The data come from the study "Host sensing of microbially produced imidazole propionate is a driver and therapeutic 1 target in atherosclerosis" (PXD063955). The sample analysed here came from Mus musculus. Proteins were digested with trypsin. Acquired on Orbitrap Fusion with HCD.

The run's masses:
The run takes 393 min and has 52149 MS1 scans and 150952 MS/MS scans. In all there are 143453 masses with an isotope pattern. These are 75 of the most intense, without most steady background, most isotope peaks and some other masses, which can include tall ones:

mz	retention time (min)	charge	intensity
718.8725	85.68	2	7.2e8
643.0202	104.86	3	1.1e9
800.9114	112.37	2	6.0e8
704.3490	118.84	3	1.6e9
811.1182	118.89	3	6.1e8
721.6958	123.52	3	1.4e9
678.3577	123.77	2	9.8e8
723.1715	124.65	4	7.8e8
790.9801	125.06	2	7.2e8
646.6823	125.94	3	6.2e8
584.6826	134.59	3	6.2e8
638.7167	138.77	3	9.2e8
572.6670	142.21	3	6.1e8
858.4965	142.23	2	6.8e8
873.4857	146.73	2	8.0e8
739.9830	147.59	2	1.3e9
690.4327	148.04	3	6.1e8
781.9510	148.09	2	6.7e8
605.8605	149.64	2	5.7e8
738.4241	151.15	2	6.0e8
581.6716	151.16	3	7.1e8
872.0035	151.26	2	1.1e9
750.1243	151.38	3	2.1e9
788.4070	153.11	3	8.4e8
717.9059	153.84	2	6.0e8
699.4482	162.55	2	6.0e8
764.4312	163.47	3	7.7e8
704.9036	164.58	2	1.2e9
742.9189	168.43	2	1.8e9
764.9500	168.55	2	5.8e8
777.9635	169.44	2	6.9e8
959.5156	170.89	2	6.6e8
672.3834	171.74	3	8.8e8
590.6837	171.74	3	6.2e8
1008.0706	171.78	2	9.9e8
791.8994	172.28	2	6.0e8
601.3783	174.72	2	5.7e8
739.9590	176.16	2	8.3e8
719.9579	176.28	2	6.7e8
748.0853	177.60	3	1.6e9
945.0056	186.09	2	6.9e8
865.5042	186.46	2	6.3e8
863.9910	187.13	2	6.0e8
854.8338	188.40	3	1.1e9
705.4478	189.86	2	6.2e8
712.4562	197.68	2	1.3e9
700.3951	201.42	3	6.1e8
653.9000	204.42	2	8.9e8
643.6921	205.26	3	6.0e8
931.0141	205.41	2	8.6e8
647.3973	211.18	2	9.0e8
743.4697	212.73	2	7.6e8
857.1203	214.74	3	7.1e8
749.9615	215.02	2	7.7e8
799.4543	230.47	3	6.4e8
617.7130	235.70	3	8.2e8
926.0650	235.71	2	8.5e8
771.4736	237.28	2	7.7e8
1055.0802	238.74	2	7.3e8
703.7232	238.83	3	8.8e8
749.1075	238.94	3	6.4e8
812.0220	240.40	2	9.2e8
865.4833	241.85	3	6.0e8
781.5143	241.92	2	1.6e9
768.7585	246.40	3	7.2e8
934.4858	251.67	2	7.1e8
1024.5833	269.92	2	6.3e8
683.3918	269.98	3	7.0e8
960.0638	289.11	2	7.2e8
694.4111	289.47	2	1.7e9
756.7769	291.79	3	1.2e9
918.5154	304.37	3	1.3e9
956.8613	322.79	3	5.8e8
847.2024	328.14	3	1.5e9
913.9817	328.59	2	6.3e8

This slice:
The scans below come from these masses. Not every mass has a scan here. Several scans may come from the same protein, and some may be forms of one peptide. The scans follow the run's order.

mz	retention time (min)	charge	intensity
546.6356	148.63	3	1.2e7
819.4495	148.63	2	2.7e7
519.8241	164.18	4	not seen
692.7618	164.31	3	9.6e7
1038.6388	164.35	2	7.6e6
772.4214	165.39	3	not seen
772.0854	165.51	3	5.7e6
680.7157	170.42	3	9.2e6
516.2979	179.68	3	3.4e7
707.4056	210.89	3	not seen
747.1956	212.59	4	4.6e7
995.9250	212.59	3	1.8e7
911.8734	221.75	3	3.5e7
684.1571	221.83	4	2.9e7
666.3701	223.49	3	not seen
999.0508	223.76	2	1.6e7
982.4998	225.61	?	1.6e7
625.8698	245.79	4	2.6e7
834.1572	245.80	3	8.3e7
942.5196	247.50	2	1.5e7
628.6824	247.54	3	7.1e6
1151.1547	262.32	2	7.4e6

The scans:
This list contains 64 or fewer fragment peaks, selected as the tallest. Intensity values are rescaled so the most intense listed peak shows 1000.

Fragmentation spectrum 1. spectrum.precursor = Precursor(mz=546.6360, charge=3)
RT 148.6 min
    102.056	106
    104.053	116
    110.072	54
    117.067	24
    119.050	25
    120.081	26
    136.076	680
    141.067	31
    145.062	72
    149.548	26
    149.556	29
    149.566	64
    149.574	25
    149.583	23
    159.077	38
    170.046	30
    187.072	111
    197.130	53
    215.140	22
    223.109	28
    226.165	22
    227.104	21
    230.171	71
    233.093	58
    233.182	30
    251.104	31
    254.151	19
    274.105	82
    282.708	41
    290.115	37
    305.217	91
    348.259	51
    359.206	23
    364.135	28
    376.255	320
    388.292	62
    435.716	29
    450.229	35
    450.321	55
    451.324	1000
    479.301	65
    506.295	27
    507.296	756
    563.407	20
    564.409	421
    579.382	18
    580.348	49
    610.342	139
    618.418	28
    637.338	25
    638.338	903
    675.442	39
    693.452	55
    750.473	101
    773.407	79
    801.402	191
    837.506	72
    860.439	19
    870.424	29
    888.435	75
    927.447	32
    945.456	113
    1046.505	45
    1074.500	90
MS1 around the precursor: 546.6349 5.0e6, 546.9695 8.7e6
ID: [TMTpro]-AMMYSGELK[TMTpro] (confidence 99%)
From: Inosine-5'-monophosphate dehydrogenase 2 (Impdh2, P24547)
Peak annotations: y1 at 451.32; b3 at 638.34; b2 at 507.30; imm Y at 136.08; y2 at 564.41; b1 at 376.26; b4 at 801.40; a3 at 610.34; imm M at 104.05; b6 at 945.46; internal-GE at 187.07; imm E at 102.06; y4 at 750.47; tag ion at 305.22; b7 at 1074.50; internal-SGE at 274.11; a4 at 773.41; b5 at 888.44; internal-SG at 145.06; y5 at 837.51; a2 at 479.30; internal-YS-H2O at 233.09; y3 at 693.45; a1 at 348.26; a7 at 1046.51; y2^2 at 282.71; y3-H2O at 675.44; internal-GE-CO at 159.08; b6-H2O at 927.45; internal-YS at 251.10; b5-H2O at 870.42; internal-YS-CO at 223.11; internal-SG-CO at 117.07; y1^2 at 226.17; a5 at 860.44

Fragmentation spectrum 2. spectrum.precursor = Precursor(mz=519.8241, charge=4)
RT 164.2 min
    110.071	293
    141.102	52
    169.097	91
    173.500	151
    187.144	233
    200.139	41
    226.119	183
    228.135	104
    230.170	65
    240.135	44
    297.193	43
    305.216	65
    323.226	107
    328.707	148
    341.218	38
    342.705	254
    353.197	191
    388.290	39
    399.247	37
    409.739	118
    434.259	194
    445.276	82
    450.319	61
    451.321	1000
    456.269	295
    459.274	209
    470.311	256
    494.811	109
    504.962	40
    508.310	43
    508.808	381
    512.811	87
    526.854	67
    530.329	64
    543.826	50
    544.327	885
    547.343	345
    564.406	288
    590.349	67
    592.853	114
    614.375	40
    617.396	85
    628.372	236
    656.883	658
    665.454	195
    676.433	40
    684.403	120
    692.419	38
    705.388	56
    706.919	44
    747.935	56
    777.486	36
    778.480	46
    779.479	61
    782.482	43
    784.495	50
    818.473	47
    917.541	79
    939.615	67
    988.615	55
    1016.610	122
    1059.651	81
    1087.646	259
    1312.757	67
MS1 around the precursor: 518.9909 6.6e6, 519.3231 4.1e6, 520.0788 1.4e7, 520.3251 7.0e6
ID: [TMTpro]-REDLVVAPAGVTLK[TMTpro] (confidence 99%)
From: Inosine-5'-monophosphate dehydrogenase 2 (Impdh2, P24547)
Peak annotations: y1 at 451.32; b7^2 at 544.33; b10^2 at 656.88; b6^2 at 508.81; y2 at 564.41; b7 at 1087.65; b9^2 at 628.37; b5^2 at 459.27; y3 at 665.45; b3^2 at 353.20; internal-PAG at 226.12; b6 at 1016.61; b4^2 at 409.74; b8^2 at 592.85; internal-AGV at 228.14; internal-AP at 169.10; a7 at 1059.65; b5 at 917.54; b10 at 1312.76; tag ion at 305.22; b3 at 705.39; b12-H2O^2 at 747.94; a6 at 988.62; internal-AP-CO at 141.10; b4 at 818.47; internal-APA at 240.14

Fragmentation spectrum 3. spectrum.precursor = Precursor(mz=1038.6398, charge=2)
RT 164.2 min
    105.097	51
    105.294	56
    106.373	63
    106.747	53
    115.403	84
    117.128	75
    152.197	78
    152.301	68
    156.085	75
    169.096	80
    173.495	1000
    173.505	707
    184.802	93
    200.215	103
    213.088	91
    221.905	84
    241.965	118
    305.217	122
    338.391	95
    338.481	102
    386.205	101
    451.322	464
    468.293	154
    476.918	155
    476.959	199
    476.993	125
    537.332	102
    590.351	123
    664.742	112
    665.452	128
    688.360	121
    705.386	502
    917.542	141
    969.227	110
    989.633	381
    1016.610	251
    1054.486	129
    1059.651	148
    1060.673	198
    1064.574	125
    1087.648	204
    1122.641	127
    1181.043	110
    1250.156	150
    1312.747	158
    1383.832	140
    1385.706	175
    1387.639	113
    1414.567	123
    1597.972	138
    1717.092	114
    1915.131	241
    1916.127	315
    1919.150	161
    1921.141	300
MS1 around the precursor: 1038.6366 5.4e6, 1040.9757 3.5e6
The same neutral mass as scan 2, at another charge and at about the same time. The peaks in common include that scan's b3, b5, b6, b7, b10, y1 and y3.
ID: [TMTpro]-REDLVVAPAGVTLK[TMTpro] (confidence 99%)
From: Inosine-5'-monophosphate dehydrogenase 2 (Impdh2, P24547)
Peak annotations: b3 at 705.39; y1 at 451.32; y7 at 989.63; b6 at 1016.61; b7 at 1087.65; y8 at 1060.67; b10 at 1312.75; a7 at 1059.65; b5 at 917.54; y3 at 665.45; tag ion at 305.22; b3-NH3 at 688.36

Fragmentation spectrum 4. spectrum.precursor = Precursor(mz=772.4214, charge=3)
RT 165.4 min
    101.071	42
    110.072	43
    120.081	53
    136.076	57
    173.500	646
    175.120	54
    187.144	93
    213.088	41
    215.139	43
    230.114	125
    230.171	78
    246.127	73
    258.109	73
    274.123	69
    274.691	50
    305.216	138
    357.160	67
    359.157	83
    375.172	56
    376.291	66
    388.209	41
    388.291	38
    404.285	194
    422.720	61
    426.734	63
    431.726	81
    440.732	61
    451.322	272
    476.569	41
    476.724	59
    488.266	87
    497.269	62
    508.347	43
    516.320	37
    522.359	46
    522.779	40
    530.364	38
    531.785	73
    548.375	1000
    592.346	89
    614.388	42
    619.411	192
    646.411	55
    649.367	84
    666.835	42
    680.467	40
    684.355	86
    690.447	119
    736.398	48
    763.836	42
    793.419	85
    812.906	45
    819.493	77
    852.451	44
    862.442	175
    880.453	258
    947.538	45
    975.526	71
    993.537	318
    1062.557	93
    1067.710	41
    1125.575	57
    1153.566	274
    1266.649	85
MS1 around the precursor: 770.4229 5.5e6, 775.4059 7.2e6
ID: [TMTpro]-VGMGSGSIC[Carbamidomethyl]ITQEAAPK[TMTpro] picked at isotope +1 (confidence 99%)
From: a variant or close relative of Inosine-5'-monophosphate dehydrogenase 2 (Impdh2, P24547)
Peak annotations: y2 at 548.38; b8 at 993.54; b9 at 1153.57; y1 at 451.32; b7 at 880.45; b1 at 404.29; y3 at 619.41; b7-H2O at 862.44; tag ion at 305.22; internal-TQ at 230.11; y4 at 690.45; internal-IT-CO at 187.14; b3 at 592.35; b6 at 793.42; b10 at 1266.65; b4 at 649.37; internal-TQE at 359.16; y5 at 819.49; internal-QE at 258.11; internal-IC[Carbamidomethyl]-CO at 246.13; b8-H2O at 975.53; internal-IC[Carbamidomethyl] at 274.12; internal-C[Carbamidomethyl]IT-H2O at 357.16; a1 at 376.29; a9 at 1125.58; internal-C[Carbamidomethyl]IT at 375.17; y2^2 at 274.69; b5 at 736.40; y6 at 947.54; internal-IT at 215.14; imm Q at 101.07; y2-H2O at 530.36

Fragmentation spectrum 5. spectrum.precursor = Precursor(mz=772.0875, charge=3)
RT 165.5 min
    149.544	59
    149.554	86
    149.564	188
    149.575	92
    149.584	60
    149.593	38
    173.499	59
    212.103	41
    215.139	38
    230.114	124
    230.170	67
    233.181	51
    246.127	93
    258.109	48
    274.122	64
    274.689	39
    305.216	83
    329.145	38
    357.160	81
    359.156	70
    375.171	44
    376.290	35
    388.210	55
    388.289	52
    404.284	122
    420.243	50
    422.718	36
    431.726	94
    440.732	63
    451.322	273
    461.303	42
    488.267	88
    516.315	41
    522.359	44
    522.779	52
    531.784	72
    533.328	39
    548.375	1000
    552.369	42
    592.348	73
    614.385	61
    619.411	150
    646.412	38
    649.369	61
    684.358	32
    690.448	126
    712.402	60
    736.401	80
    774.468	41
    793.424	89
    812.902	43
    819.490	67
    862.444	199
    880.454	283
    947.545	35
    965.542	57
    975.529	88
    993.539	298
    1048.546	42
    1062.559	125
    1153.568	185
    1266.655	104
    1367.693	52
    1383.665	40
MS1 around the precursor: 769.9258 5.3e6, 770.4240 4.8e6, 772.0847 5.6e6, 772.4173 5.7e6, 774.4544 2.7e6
ID: [TMTpro]-VGMGSGSIC[Carbamidomethyl]ITQEAAPK[TMTpro] (confidence 99%)
From: a variant or close relative of Inosine-5'-monophosphate dehydrogenase 2 (Impdh2, P24547)
Peak annotations: y2 at 548.38; b8 at 993.54; b7 at 880.45; y1 at 451.32; b7-H2O at 862.44; b9 at 1153.57; y3 at 619.41; y4 at 690.45; internal-TQ at 230.11; b1 at 404.28; b10 at 1266.66; internal-IC[Carbamidomethyl]-CO at 246.13; b6 at 793.42; b8-H2O at 975.53; tag ion at 305.22; internal-C[Carbamidomethyl]IT-H2O at 357.16; b5 at 736.40; b3 at 592.35; internal-TQE at 359.16; y5 at 819.49; internal-IC[Carbamidomethyl] at 274.12; b4 at 649.37; a8 at 965.54; b11 at 1367.69; internal-QE at 258.11; internal-C[Carbamidomethyl]IT at 375.17; b2 at 461.30; internal-TQ-H2O at 212.10; y2^2 at 274.69; internal-QEA at 329.15; internal-IT at 215.14; a1 at 376.29; y6 at 947.55

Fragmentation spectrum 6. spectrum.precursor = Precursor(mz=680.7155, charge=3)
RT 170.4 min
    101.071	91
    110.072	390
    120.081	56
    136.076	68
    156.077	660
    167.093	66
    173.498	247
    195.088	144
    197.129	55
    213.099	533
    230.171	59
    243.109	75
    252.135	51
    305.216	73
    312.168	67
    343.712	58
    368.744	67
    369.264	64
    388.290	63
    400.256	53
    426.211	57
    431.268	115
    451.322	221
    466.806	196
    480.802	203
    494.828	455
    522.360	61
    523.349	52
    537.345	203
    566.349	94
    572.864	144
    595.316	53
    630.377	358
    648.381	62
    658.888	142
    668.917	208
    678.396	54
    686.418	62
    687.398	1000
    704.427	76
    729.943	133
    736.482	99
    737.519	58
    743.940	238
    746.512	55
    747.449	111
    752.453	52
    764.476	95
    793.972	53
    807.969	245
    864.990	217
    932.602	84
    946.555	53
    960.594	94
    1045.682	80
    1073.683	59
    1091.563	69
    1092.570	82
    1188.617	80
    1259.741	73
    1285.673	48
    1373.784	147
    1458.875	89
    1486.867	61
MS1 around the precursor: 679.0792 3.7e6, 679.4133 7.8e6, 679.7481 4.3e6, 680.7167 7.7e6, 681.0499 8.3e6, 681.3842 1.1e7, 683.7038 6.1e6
ID: [TMTpro]-RFGVPVIADGGIQNVGH (confidence 99%)
From: Inosine-5'-monophosphate dehydrogenase 2 (Impdh2, P24547)
Peak annotations: b11^2 at 687.40; y1 at 156.08; y2 at 213.10; imm H at 110.07; b9^2 at 630.38; b13^2 at 807.97; b12^2 at 743.94; b14^2 at 864.99; b6^2 at 480.80; b7^2 at 537.35; b11 at 1373.78; y2-H2O at 195.09; b8^2 at 572.86; b10^2 at 658.89; b5^2 at 431.27; b4-NH3 at 747.45; a4 at 736.48; b4 at 764.48; b6 at 960.59; imm Q at 101.07; a12 at 1458.88; a6 at 932.60; a7 at 1045.68; internal-QN at 243.11; b9 at 1259.74; tag ion at 305.22; y3 at 312.17; b3-NH3 at 648.38; b12 at 1486.87; b7 at 1073.68; y4 at 426.21; imm F at 120.08; internal-VP at 197.13; b11-H2O^2 at 678.40

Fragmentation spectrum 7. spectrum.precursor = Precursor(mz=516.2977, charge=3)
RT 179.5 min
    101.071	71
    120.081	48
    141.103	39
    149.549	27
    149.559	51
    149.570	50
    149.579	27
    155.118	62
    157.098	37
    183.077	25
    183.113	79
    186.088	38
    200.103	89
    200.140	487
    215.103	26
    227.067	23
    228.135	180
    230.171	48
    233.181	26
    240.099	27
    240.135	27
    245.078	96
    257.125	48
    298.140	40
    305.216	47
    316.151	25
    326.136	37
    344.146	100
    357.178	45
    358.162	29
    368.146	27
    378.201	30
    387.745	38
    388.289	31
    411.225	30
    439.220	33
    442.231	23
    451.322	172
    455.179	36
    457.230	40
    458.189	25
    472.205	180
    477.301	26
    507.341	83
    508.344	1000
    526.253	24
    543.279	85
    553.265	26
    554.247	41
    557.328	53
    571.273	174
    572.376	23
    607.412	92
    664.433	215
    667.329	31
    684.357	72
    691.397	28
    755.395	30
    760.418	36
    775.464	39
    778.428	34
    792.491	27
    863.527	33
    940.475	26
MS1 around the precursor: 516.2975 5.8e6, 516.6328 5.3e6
ID: [Acetyl]-AGTQQRAQGRK[TMTpro] (confidence 60%)
From: Ras association and DIL domains (Radil, D3YUE9), if the peptide is right
Peak annotations: y3 at 664.43; y1 at 451.32; y2 at 607.41; imm Q at 101.07; tag ion at 305.22; y4-NH3 at 775.46; y5 at 863.53; b7 at 755.40; y4 at 792.49; b9 at 940.48; b8^2 at 442.23

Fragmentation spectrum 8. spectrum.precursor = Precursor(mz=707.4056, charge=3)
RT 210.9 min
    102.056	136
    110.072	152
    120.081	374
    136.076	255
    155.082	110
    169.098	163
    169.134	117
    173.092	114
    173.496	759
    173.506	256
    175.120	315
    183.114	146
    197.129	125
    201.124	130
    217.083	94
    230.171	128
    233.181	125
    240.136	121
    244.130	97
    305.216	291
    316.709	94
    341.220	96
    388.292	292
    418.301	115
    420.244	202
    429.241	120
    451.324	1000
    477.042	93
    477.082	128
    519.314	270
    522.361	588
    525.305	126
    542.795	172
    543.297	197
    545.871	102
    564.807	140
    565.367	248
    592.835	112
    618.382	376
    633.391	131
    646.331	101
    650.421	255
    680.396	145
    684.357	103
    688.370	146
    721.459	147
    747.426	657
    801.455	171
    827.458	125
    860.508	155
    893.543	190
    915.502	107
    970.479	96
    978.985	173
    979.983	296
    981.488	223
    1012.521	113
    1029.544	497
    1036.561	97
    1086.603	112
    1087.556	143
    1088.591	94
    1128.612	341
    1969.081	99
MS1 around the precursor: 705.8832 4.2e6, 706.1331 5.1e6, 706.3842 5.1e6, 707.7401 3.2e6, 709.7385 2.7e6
ID: YPSLQVIGGNVVTAAQAK[TMTpro] (confidence 99%)
From: Inosine-5'-monophosphate dehydrogenase 2 (Impdh2, P24547)
Peak annotations: y1 at 451.32; y2 at 522.36; b10 at 1029.54; b11 at 1128.61; tag ion at 305.22; imm Y at 136.08; y3 at 650.42; y6 at 893.54; b7 at 801.46; y4 at 721.46; b6 at 688.37; y3-NH3 at 633.39; internal-PSLQV at 525.31; b10-NH3 at 1012.52; b9 at 915.50; internal-TAA at 244.13; internal-LQV at 341.22

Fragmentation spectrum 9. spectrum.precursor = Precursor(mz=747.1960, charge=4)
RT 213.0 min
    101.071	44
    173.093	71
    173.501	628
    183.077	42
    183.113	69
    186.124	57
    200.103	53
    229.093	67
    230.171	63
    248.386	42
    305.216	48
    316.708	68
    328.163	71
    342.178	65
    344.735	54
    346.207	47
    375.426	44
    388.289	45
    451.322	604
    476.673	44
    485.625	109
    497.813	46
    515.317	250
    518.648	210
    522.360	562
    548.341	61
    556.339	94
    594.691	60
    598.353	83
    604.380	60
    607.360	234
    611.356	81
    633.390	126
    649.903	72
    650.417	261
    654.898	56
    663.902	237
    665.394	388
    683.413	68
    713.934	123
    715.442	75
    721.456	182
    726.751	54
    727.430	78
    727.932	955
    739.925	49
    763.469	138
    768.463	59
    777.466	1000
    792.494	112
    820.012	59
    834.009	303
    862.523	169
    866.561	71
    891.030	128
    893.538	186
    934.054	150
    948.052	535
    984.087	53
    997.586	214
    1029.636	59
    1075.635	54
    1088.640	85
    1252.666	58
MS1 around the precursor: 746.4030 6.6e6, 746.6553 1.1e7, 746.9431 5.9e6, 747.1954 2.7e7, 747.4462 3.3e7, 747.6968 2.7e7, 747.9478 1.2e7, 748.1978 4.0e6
Against scan 8, this peptide measures about 865.56 Da heavier. Shared peaks include that scan's y1, y2, y3, y4 and y6.
ID: [TMTpro]-EK[TMTpro]YPSLQVIGGNVVTAAQAK[TMTpro] (confidence 99%)
From: Inosine-5'-monophosphate dehydrogenase 2 (Impdh2, P24547)
Peak annotations: b8^2 at 777.47; b7^2 at 727.93; y1 at 451.32; y2 at 522.36; b12^2 at 948.05; b9^2 at 834.01; y3 at 650.42; b3^2 at 515.32; b6^2 at 663.90; b5^2 at 607.36; b13^2 at 997.59; y6 at 893.54; y4 at 721.46; b10^2 at 862.52; b11^2 at 891.03; y3-NH3 at 633.39; y5 at 792.49; b15-H2O^2 at 1088.64; b5-H2O^2 at 598.35; internal-GGNV at 328.16; internal-TA at 173.09; b2 at 866.56; internal-GGN at 229.09; internal-IGGN at 342.18; b8-H2O^2 at 768.46; b3 at 1029.64; b6-H2O^2 at 654.90; internal-AQ at 200.10; tag ion at 305.22; imm Q at 101.07

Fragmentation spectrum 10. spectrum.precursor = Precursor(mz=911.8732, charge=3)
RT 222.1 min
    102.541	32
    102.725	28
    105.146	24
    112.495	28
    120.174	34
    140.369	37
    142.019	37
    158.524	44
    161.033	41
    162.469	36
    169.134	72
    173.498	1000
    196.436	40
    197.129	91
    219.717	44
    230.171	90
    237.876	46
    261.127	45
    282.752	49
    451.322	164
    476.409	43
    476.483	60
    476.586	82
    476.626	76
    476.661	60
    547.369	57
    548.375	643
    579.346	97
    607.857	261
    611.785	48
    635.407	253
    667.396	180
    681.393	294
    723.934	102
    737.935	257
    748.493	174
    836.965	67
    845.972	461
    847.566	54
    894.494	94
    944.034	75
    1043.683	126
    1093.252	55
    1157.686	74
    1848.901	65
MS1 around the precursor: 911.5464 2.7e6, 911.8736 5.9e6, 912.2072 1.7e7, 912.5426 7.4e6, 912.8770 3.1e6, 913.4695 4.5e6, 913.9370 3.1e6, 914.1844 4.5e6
ID: [TMTpro]-K[TMTpro]YEQGFITDPVVLSPK[TMTpro] (confidence 99%)
From: Inosine-5'-monophosphate dehydrogenase 2 (Impdh2, P24547)
Peak annotations: y2 at 548.38; b9^2 at 845.97; b6^2 at 681.39; b5^2 at 607.86; b7^2 at 737.94; y3 at 635.41; y4 at 748.49; y1 at 451.32; y7 at 1043.68; b4^2 at 579.35; b10^2 at 894.49; internal-PV at 197.13; b11^2 at 944.03; b4 at 1157.69; internal-PV-CO at 169.13; b9-H2O^2 at 836.97; y5 at 847.57

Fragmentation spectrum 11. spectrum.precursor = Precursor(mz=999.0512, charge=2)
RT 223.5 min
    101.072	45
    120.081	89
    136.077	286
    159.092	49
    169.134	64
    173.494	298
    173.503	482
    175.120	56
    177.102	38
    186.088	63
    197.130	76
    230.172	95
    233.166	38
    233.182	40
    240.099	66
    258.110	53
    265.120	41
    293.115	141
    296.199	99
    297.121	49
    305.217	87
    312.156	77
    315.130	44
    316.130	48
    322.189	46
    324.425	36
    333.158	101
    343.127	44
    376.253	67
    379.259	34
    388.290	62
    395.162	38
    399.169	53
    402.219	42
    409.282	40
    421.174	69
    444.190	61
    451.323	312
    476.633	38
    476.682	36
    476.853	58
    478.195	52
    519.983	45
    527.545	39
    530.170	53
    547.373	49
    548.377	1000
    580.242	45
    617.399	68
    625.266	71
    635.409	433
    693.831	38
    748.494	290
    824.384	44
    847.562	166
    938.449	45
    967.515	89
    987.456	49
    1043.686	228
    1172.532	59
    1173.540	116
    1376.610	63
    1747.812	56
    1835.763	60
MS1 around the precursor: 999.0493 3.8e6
Compared with scan 10, the neutral mass is about 736.51 Da lighter. Shared peaks include that scan's y1, y2, y3, y4, y5 and y7. Moved by the same mass: that scan's b4 to 421.17 (b3 here).
ID: YEQGFITDPVVLSPK[TMTpro] (confidence 99%)
From: Inosine-5'-monophosphate dehydrogenase 2 (Impdh2, P24547)
Peak annotations: y2 at 548.38; y3 at 635.41; y1 at 451.32; y4 at 748.49; imm Y at 136.08; y7 at 1043.69; y5 at 847.56; b2 at 293.12; internal-QGF at 333.16; internal-PVV at 296.20; imm F at 120.08; tag ion at 305.22; internal-DPV at 312.16; internal-PV at 197.13; b5 at 625.27; b3 at 421.17; y3-H2O at 617.40; internal-EQ-H2O at 240.10; internal-PV-CO at 169.13; internal-QG at 186.09; internal-EQ at 258.11; b4 at 478.20; internal-EQG-H2O at 297.12; imm Q at 101.07; internal-EQG at 315.13; a2 at 265.12; internal-PVVL at 409.28

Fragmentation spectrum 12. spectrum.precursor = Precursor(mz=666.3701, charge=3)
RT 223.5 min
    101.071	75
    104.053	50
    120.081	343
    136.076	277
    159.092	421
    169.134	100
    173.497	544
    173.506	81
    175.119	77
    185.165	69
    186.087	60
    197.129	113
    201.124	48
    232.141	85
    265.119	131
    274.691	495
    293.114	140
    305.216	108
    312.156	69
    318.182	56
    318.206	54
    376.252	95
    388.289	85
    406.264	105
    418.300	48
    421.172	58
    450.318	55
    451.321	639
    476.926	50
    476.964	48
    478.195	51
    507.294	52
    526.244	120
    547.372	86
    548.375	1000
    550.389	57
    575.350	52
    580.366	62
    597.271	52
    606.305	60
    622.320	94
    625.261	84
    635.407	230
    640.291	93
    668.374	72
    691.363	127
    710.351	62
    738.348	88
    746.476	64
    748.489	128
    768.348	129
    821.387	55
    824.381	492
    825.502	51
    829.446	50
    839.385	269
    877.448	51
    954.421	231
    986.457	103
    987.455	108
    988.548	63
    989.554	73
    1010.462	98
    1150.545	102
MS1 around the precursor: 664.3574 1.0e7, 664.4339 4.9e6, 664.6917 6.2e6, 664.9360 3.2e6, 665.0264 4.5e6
Same neutral mass as scan 11, at another charge and at about the same time. Recurring here: scan 11's b2, b3, b4, b5, y1, y2, y3 and y4.
ID: YEQGFITDPVVLSPK[TMTpro] (confidence 99%)
From: Inosine-5'-monophosphate dehydrogenase 2 (Impdh2, P24547)
Peak annotations: y2 at 548.38; y1 at 451.32; y2^2 at 274.69; imm F at 120.08; imm Y at 136.08; b8 at 954.42; y3 at 635.41; b2 at 293.11; a2 at 265.12; y4 at 748.49; internal-PV at 197.13; tag ion at 305.22; b10 at 1150.55; internal-PV-CO at 169.13; b6 at 738.35; b5 at 625.26; imm Q at 101.07; internal-DPV at 312.16; a6 at 710.35; internal-QG at 186.09; b3 at 421.17; internal-GFI at 318.18; b7-H2O at 821.39; y3^2 at 318.21; a5 at 597.27; b4 at 478.20; internal-LS at 201.12

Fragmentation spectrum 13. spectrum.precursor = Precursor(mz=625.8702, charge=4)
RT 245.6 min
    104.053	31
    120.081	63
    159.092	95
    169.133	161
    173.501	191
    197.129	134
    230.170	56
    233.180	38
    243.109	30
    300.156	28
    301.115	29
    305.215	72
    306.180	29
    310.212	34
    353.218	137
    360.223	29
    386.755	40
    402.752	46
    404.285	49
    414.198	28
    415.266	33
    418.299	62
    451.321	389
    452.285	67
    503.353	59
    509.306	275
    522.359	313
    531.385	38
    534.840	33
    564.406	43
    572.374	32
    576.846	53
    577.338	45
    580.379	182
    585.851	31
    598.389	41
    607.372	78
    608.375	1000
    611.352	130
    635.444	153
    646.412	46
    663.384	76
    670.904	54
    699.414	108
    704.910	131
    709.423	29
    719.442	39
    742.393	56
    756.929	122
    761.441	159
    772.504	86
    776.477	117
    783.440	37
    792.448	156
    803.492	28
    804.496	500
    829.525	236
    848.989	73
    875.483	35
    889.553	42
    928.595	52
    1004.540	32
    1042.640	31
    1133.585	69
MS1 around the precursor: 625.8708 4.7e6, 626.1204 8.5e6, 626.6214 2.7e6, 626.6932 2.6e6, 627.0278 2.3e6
ID: [TMTpro]-FGVPVIADGGIQNVGHIAK[TMTpro] (confidence 99%)
From: Inosine-5'-monophosphate dehydrogenase 2 (Impdh2, P24547)
Peak annotations: b3 at 608.38; b5 at 804.50; y1 at 451.32; y2 at 522.36; b2 at 509.31; y5 at 829.53; a3 at 580.38; internal-VP-CO at 169.13; y13^2 at 792.45; y3 at 635.44; internal-GVPV at 353.22; internal-VP at 197.13; y12^2 at 756.93; y11^2 at 699.41; y4 at 772.50; y14^2 at 848.99; tag ion at 305.22; b1 at 452.29; imm F at 120.08; y10^2 at 670.90; y6 at 928.60; y8-NH3^2 at 577.34; y4^2 at 386.76; y13-H2O^2 at 783.44; internal-PVI at 310.21; y5^2 at 415.27; y7 at 1042.64; y8^2 at 585.85; internal-QN at 243.11; internal-ADGG at 301.12; internal-IAD at 300.16

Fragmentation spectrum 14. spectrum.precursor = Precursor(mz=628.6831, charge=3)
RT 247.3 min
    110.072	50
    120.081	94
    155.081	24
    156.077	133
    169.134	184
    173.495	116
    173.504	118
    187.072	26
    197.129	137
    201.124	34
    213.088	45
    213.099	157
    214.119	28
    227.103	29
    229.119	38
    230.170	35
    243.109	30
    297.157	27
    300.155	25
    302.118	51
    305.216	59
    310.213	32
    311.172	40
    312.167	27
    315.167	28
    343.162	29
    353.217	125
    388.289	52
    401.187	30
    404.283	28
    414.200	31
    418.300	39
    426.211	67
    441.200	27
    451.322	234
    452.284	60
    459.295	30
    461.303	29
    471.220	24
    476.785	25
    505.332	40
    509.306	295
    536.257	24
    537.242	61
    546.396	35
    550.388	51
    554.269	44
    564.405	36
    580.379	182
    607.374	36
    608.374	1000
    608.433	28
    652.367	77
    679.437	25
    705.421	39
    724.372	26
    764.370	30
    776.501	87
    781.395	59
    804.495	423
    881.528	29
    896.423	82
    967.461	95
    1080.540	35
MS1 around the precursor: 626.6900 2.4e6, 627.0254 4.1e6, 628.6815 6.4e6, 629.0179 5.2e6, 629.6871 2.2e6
Against scan 6, this peptide measures about 156.10 Da lighter. Recurring here: that scan's y1, y2, y3 and y4. Shifted by that mass: that scan's b4 to 608.37 (b3 here), b6 to 804.50 (b5 here).
ID: [TMTpro]-FGVPVIADGGIQNVGH (confidence 99%)
From: Inosine-5'-monophosphate dehydrogenase 2 (Impdh2, P24547)
Peak annotations: b3 at 608.37; b5 at 804.50; b2 at 509.31; internal-VP-CO at 169.13; a3 at 580.38; y2 at 213.10; internal-VP at 197.13; y1 at 156.08; internal-GVPV at 353.22; y10 at 967.46; imm F at 120.08; a5 at 776.50; y9 at 896.42; y4 at 426.21; y5-NH3 at 537.24; b1 at 452.28; tag ion at 305.22; y8 at 781.40; imm H at 110.07; y5 at 554.27; b4 at 705.42; y11 at 1080.54; internal-PVI at 310.21; y8-NH3 at 764.37; internal-QN at 243.11; internal-DGGI at 343.16; internal-NV at 214.12; y3 at 312.17; internal-AD at 187.07; y7 at 724.37; internal-IAD at 300.16

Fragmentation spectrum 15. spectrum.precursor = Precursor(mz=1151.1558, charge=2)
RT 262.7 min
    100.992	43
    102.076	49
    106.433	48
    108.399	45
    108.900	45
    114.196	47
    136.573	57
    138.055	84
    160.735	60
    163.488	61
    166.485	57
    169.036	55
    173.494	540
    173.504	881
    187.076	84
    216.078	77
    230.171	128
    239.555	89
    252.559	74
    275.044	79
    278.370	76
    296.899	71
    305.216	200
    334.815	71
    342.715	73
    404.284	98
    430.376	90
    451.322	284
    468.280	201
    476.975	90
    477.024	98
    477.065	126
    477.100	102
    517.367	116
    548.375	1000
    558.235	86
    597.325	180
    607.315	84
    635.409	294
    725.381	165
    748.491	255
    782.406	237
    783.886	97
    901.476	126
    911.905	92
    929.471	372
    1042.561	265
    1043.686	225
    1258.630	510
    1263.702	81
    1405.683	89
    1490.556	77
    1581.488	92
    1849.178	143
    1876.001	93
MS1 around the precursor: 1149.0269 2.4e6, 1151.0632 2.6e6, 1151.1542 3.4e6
Relative to scan 12, this peptide measures about 304.21 Da heavier. Shared peaks include that scan's y1, y2, y3 and y4. Moved by the same mass: that scan's b2 to 597.33, b3 to 725.38, b4 to 782.41, b5 to 929.47, b6 to 1042.56.
ID: [TMTpro]-YEQGFITDPVVLSPK[TMTpro] (confidence 99%)
From: Inosine-5'-monophosphate dehydrogenase 2 (Impdh2, P24547)
Peak annotations: y2 at 548.38; b8 at 1258.63; b5 at 929.47; y3 at 635.41; y1 at 451.32; b6 at 1042.56; y4 at 748.49; b4 at 782.41; y7 at 1043.69; b1 at 468.28; tag ion at 305.22; b2 at 597.33; b3 at 725.38; a5 at 901.48

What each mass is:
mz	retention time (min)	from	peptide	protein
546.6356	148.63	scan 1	[TMTpro]-AMMYSGELK[TMTpro]	Impdh2
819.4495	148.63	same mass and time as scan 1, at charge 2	[TMTpro]-AMMYSGELK[TMTpro]	Impdh2
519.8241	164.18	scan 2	[TMTpro]-REDLVVAPAGVTLK[TMTpro]	Impdh2
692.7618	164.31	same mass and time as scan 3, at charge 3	[TMTpro]-REDLVVAPAGVTLK[TMTpro]	Impdh2
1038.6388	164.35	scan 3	[TMTpro]-REDLVVAPAGVTLK[TMTpro]	Impdh2
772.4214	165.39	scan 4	[TMTpro]-VGMGSGSIC[Carbamidomethyl]ITQEAAPK[TMTpro] picked at isotope +1	a variant or close relative of Impdh2
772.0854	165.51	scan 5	[TMTpro]-VGMGSGSIC[Carbamidomethyl]ITQEAAPK[TMTpro]	a variant or close relative of Impdh2
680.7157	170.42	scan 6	[TMTpro]-RFGVPVIADGGIQNVGH	Impdh2
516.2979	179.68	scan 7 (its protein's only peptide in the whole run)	[Acetyl]-AGTQQRAQGRK[TMTpro] (uncertain)	Radil, if the peptide is right (rests on one peptide)
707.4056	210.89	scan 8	YPSLQVIGGNVVTAAQAK[TMTpro]	Impdh2
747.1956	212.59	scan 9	[TMTpro]-EK[TMTpro]YPSLQVIGGNVVTAAQAK[TMTpro]	Impdh2
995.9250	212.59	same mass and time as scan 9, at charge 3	[TMTpro]-EK[TMTpro]YPSLQVIGGNVVTAAQAK[TMTpro]	Impdh2
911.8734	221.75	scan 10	[TMTpro]-K[TMTpro]YEQGFITDPVVLSPK[TMTpro]	Impdh2
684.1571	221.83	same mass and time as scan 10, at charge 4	[TMTpro]-K[TMTpro]YEQGFITDPVVLSPK[TMTpro]	Impdh2
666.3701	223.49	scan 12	YEQGFITDPVVLSPK[TMTpro]	Impdh2
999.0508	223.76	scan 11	YEQGFITDPVVLSPK[TMTpro]	Impdh2
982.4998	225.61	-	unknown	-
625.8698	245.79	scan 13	[TMTpro]-FGVPVIADGGIQNVGHIAK[TMTpro]	Impdh2
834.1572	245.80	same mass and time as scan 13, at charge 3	[TMTpro]-FGVPVIADGGIQNVGHIAK[TMTpro]	Impdh2
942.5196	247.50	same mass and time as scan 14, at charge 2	[TMTpro]-FGVPVIADGGIQNVGH	Impdh2
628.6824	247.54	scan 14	[TMTpro]-FGVPVIADGGIQNVGH	Impdh2
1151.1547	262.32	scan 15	[TMTpro]-YEQGFITDPVVLSPK[TMTpro]	Impdh2

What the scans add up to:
- Scans 1, 2, 3, 4, 5, 6, 8, 9, 10, 11, 12, 13, 14 and 15: 10 peptides of Inosine-5'-monophosphate dehydrogenase 2 (Impdh2, P24547) or of its close relatives.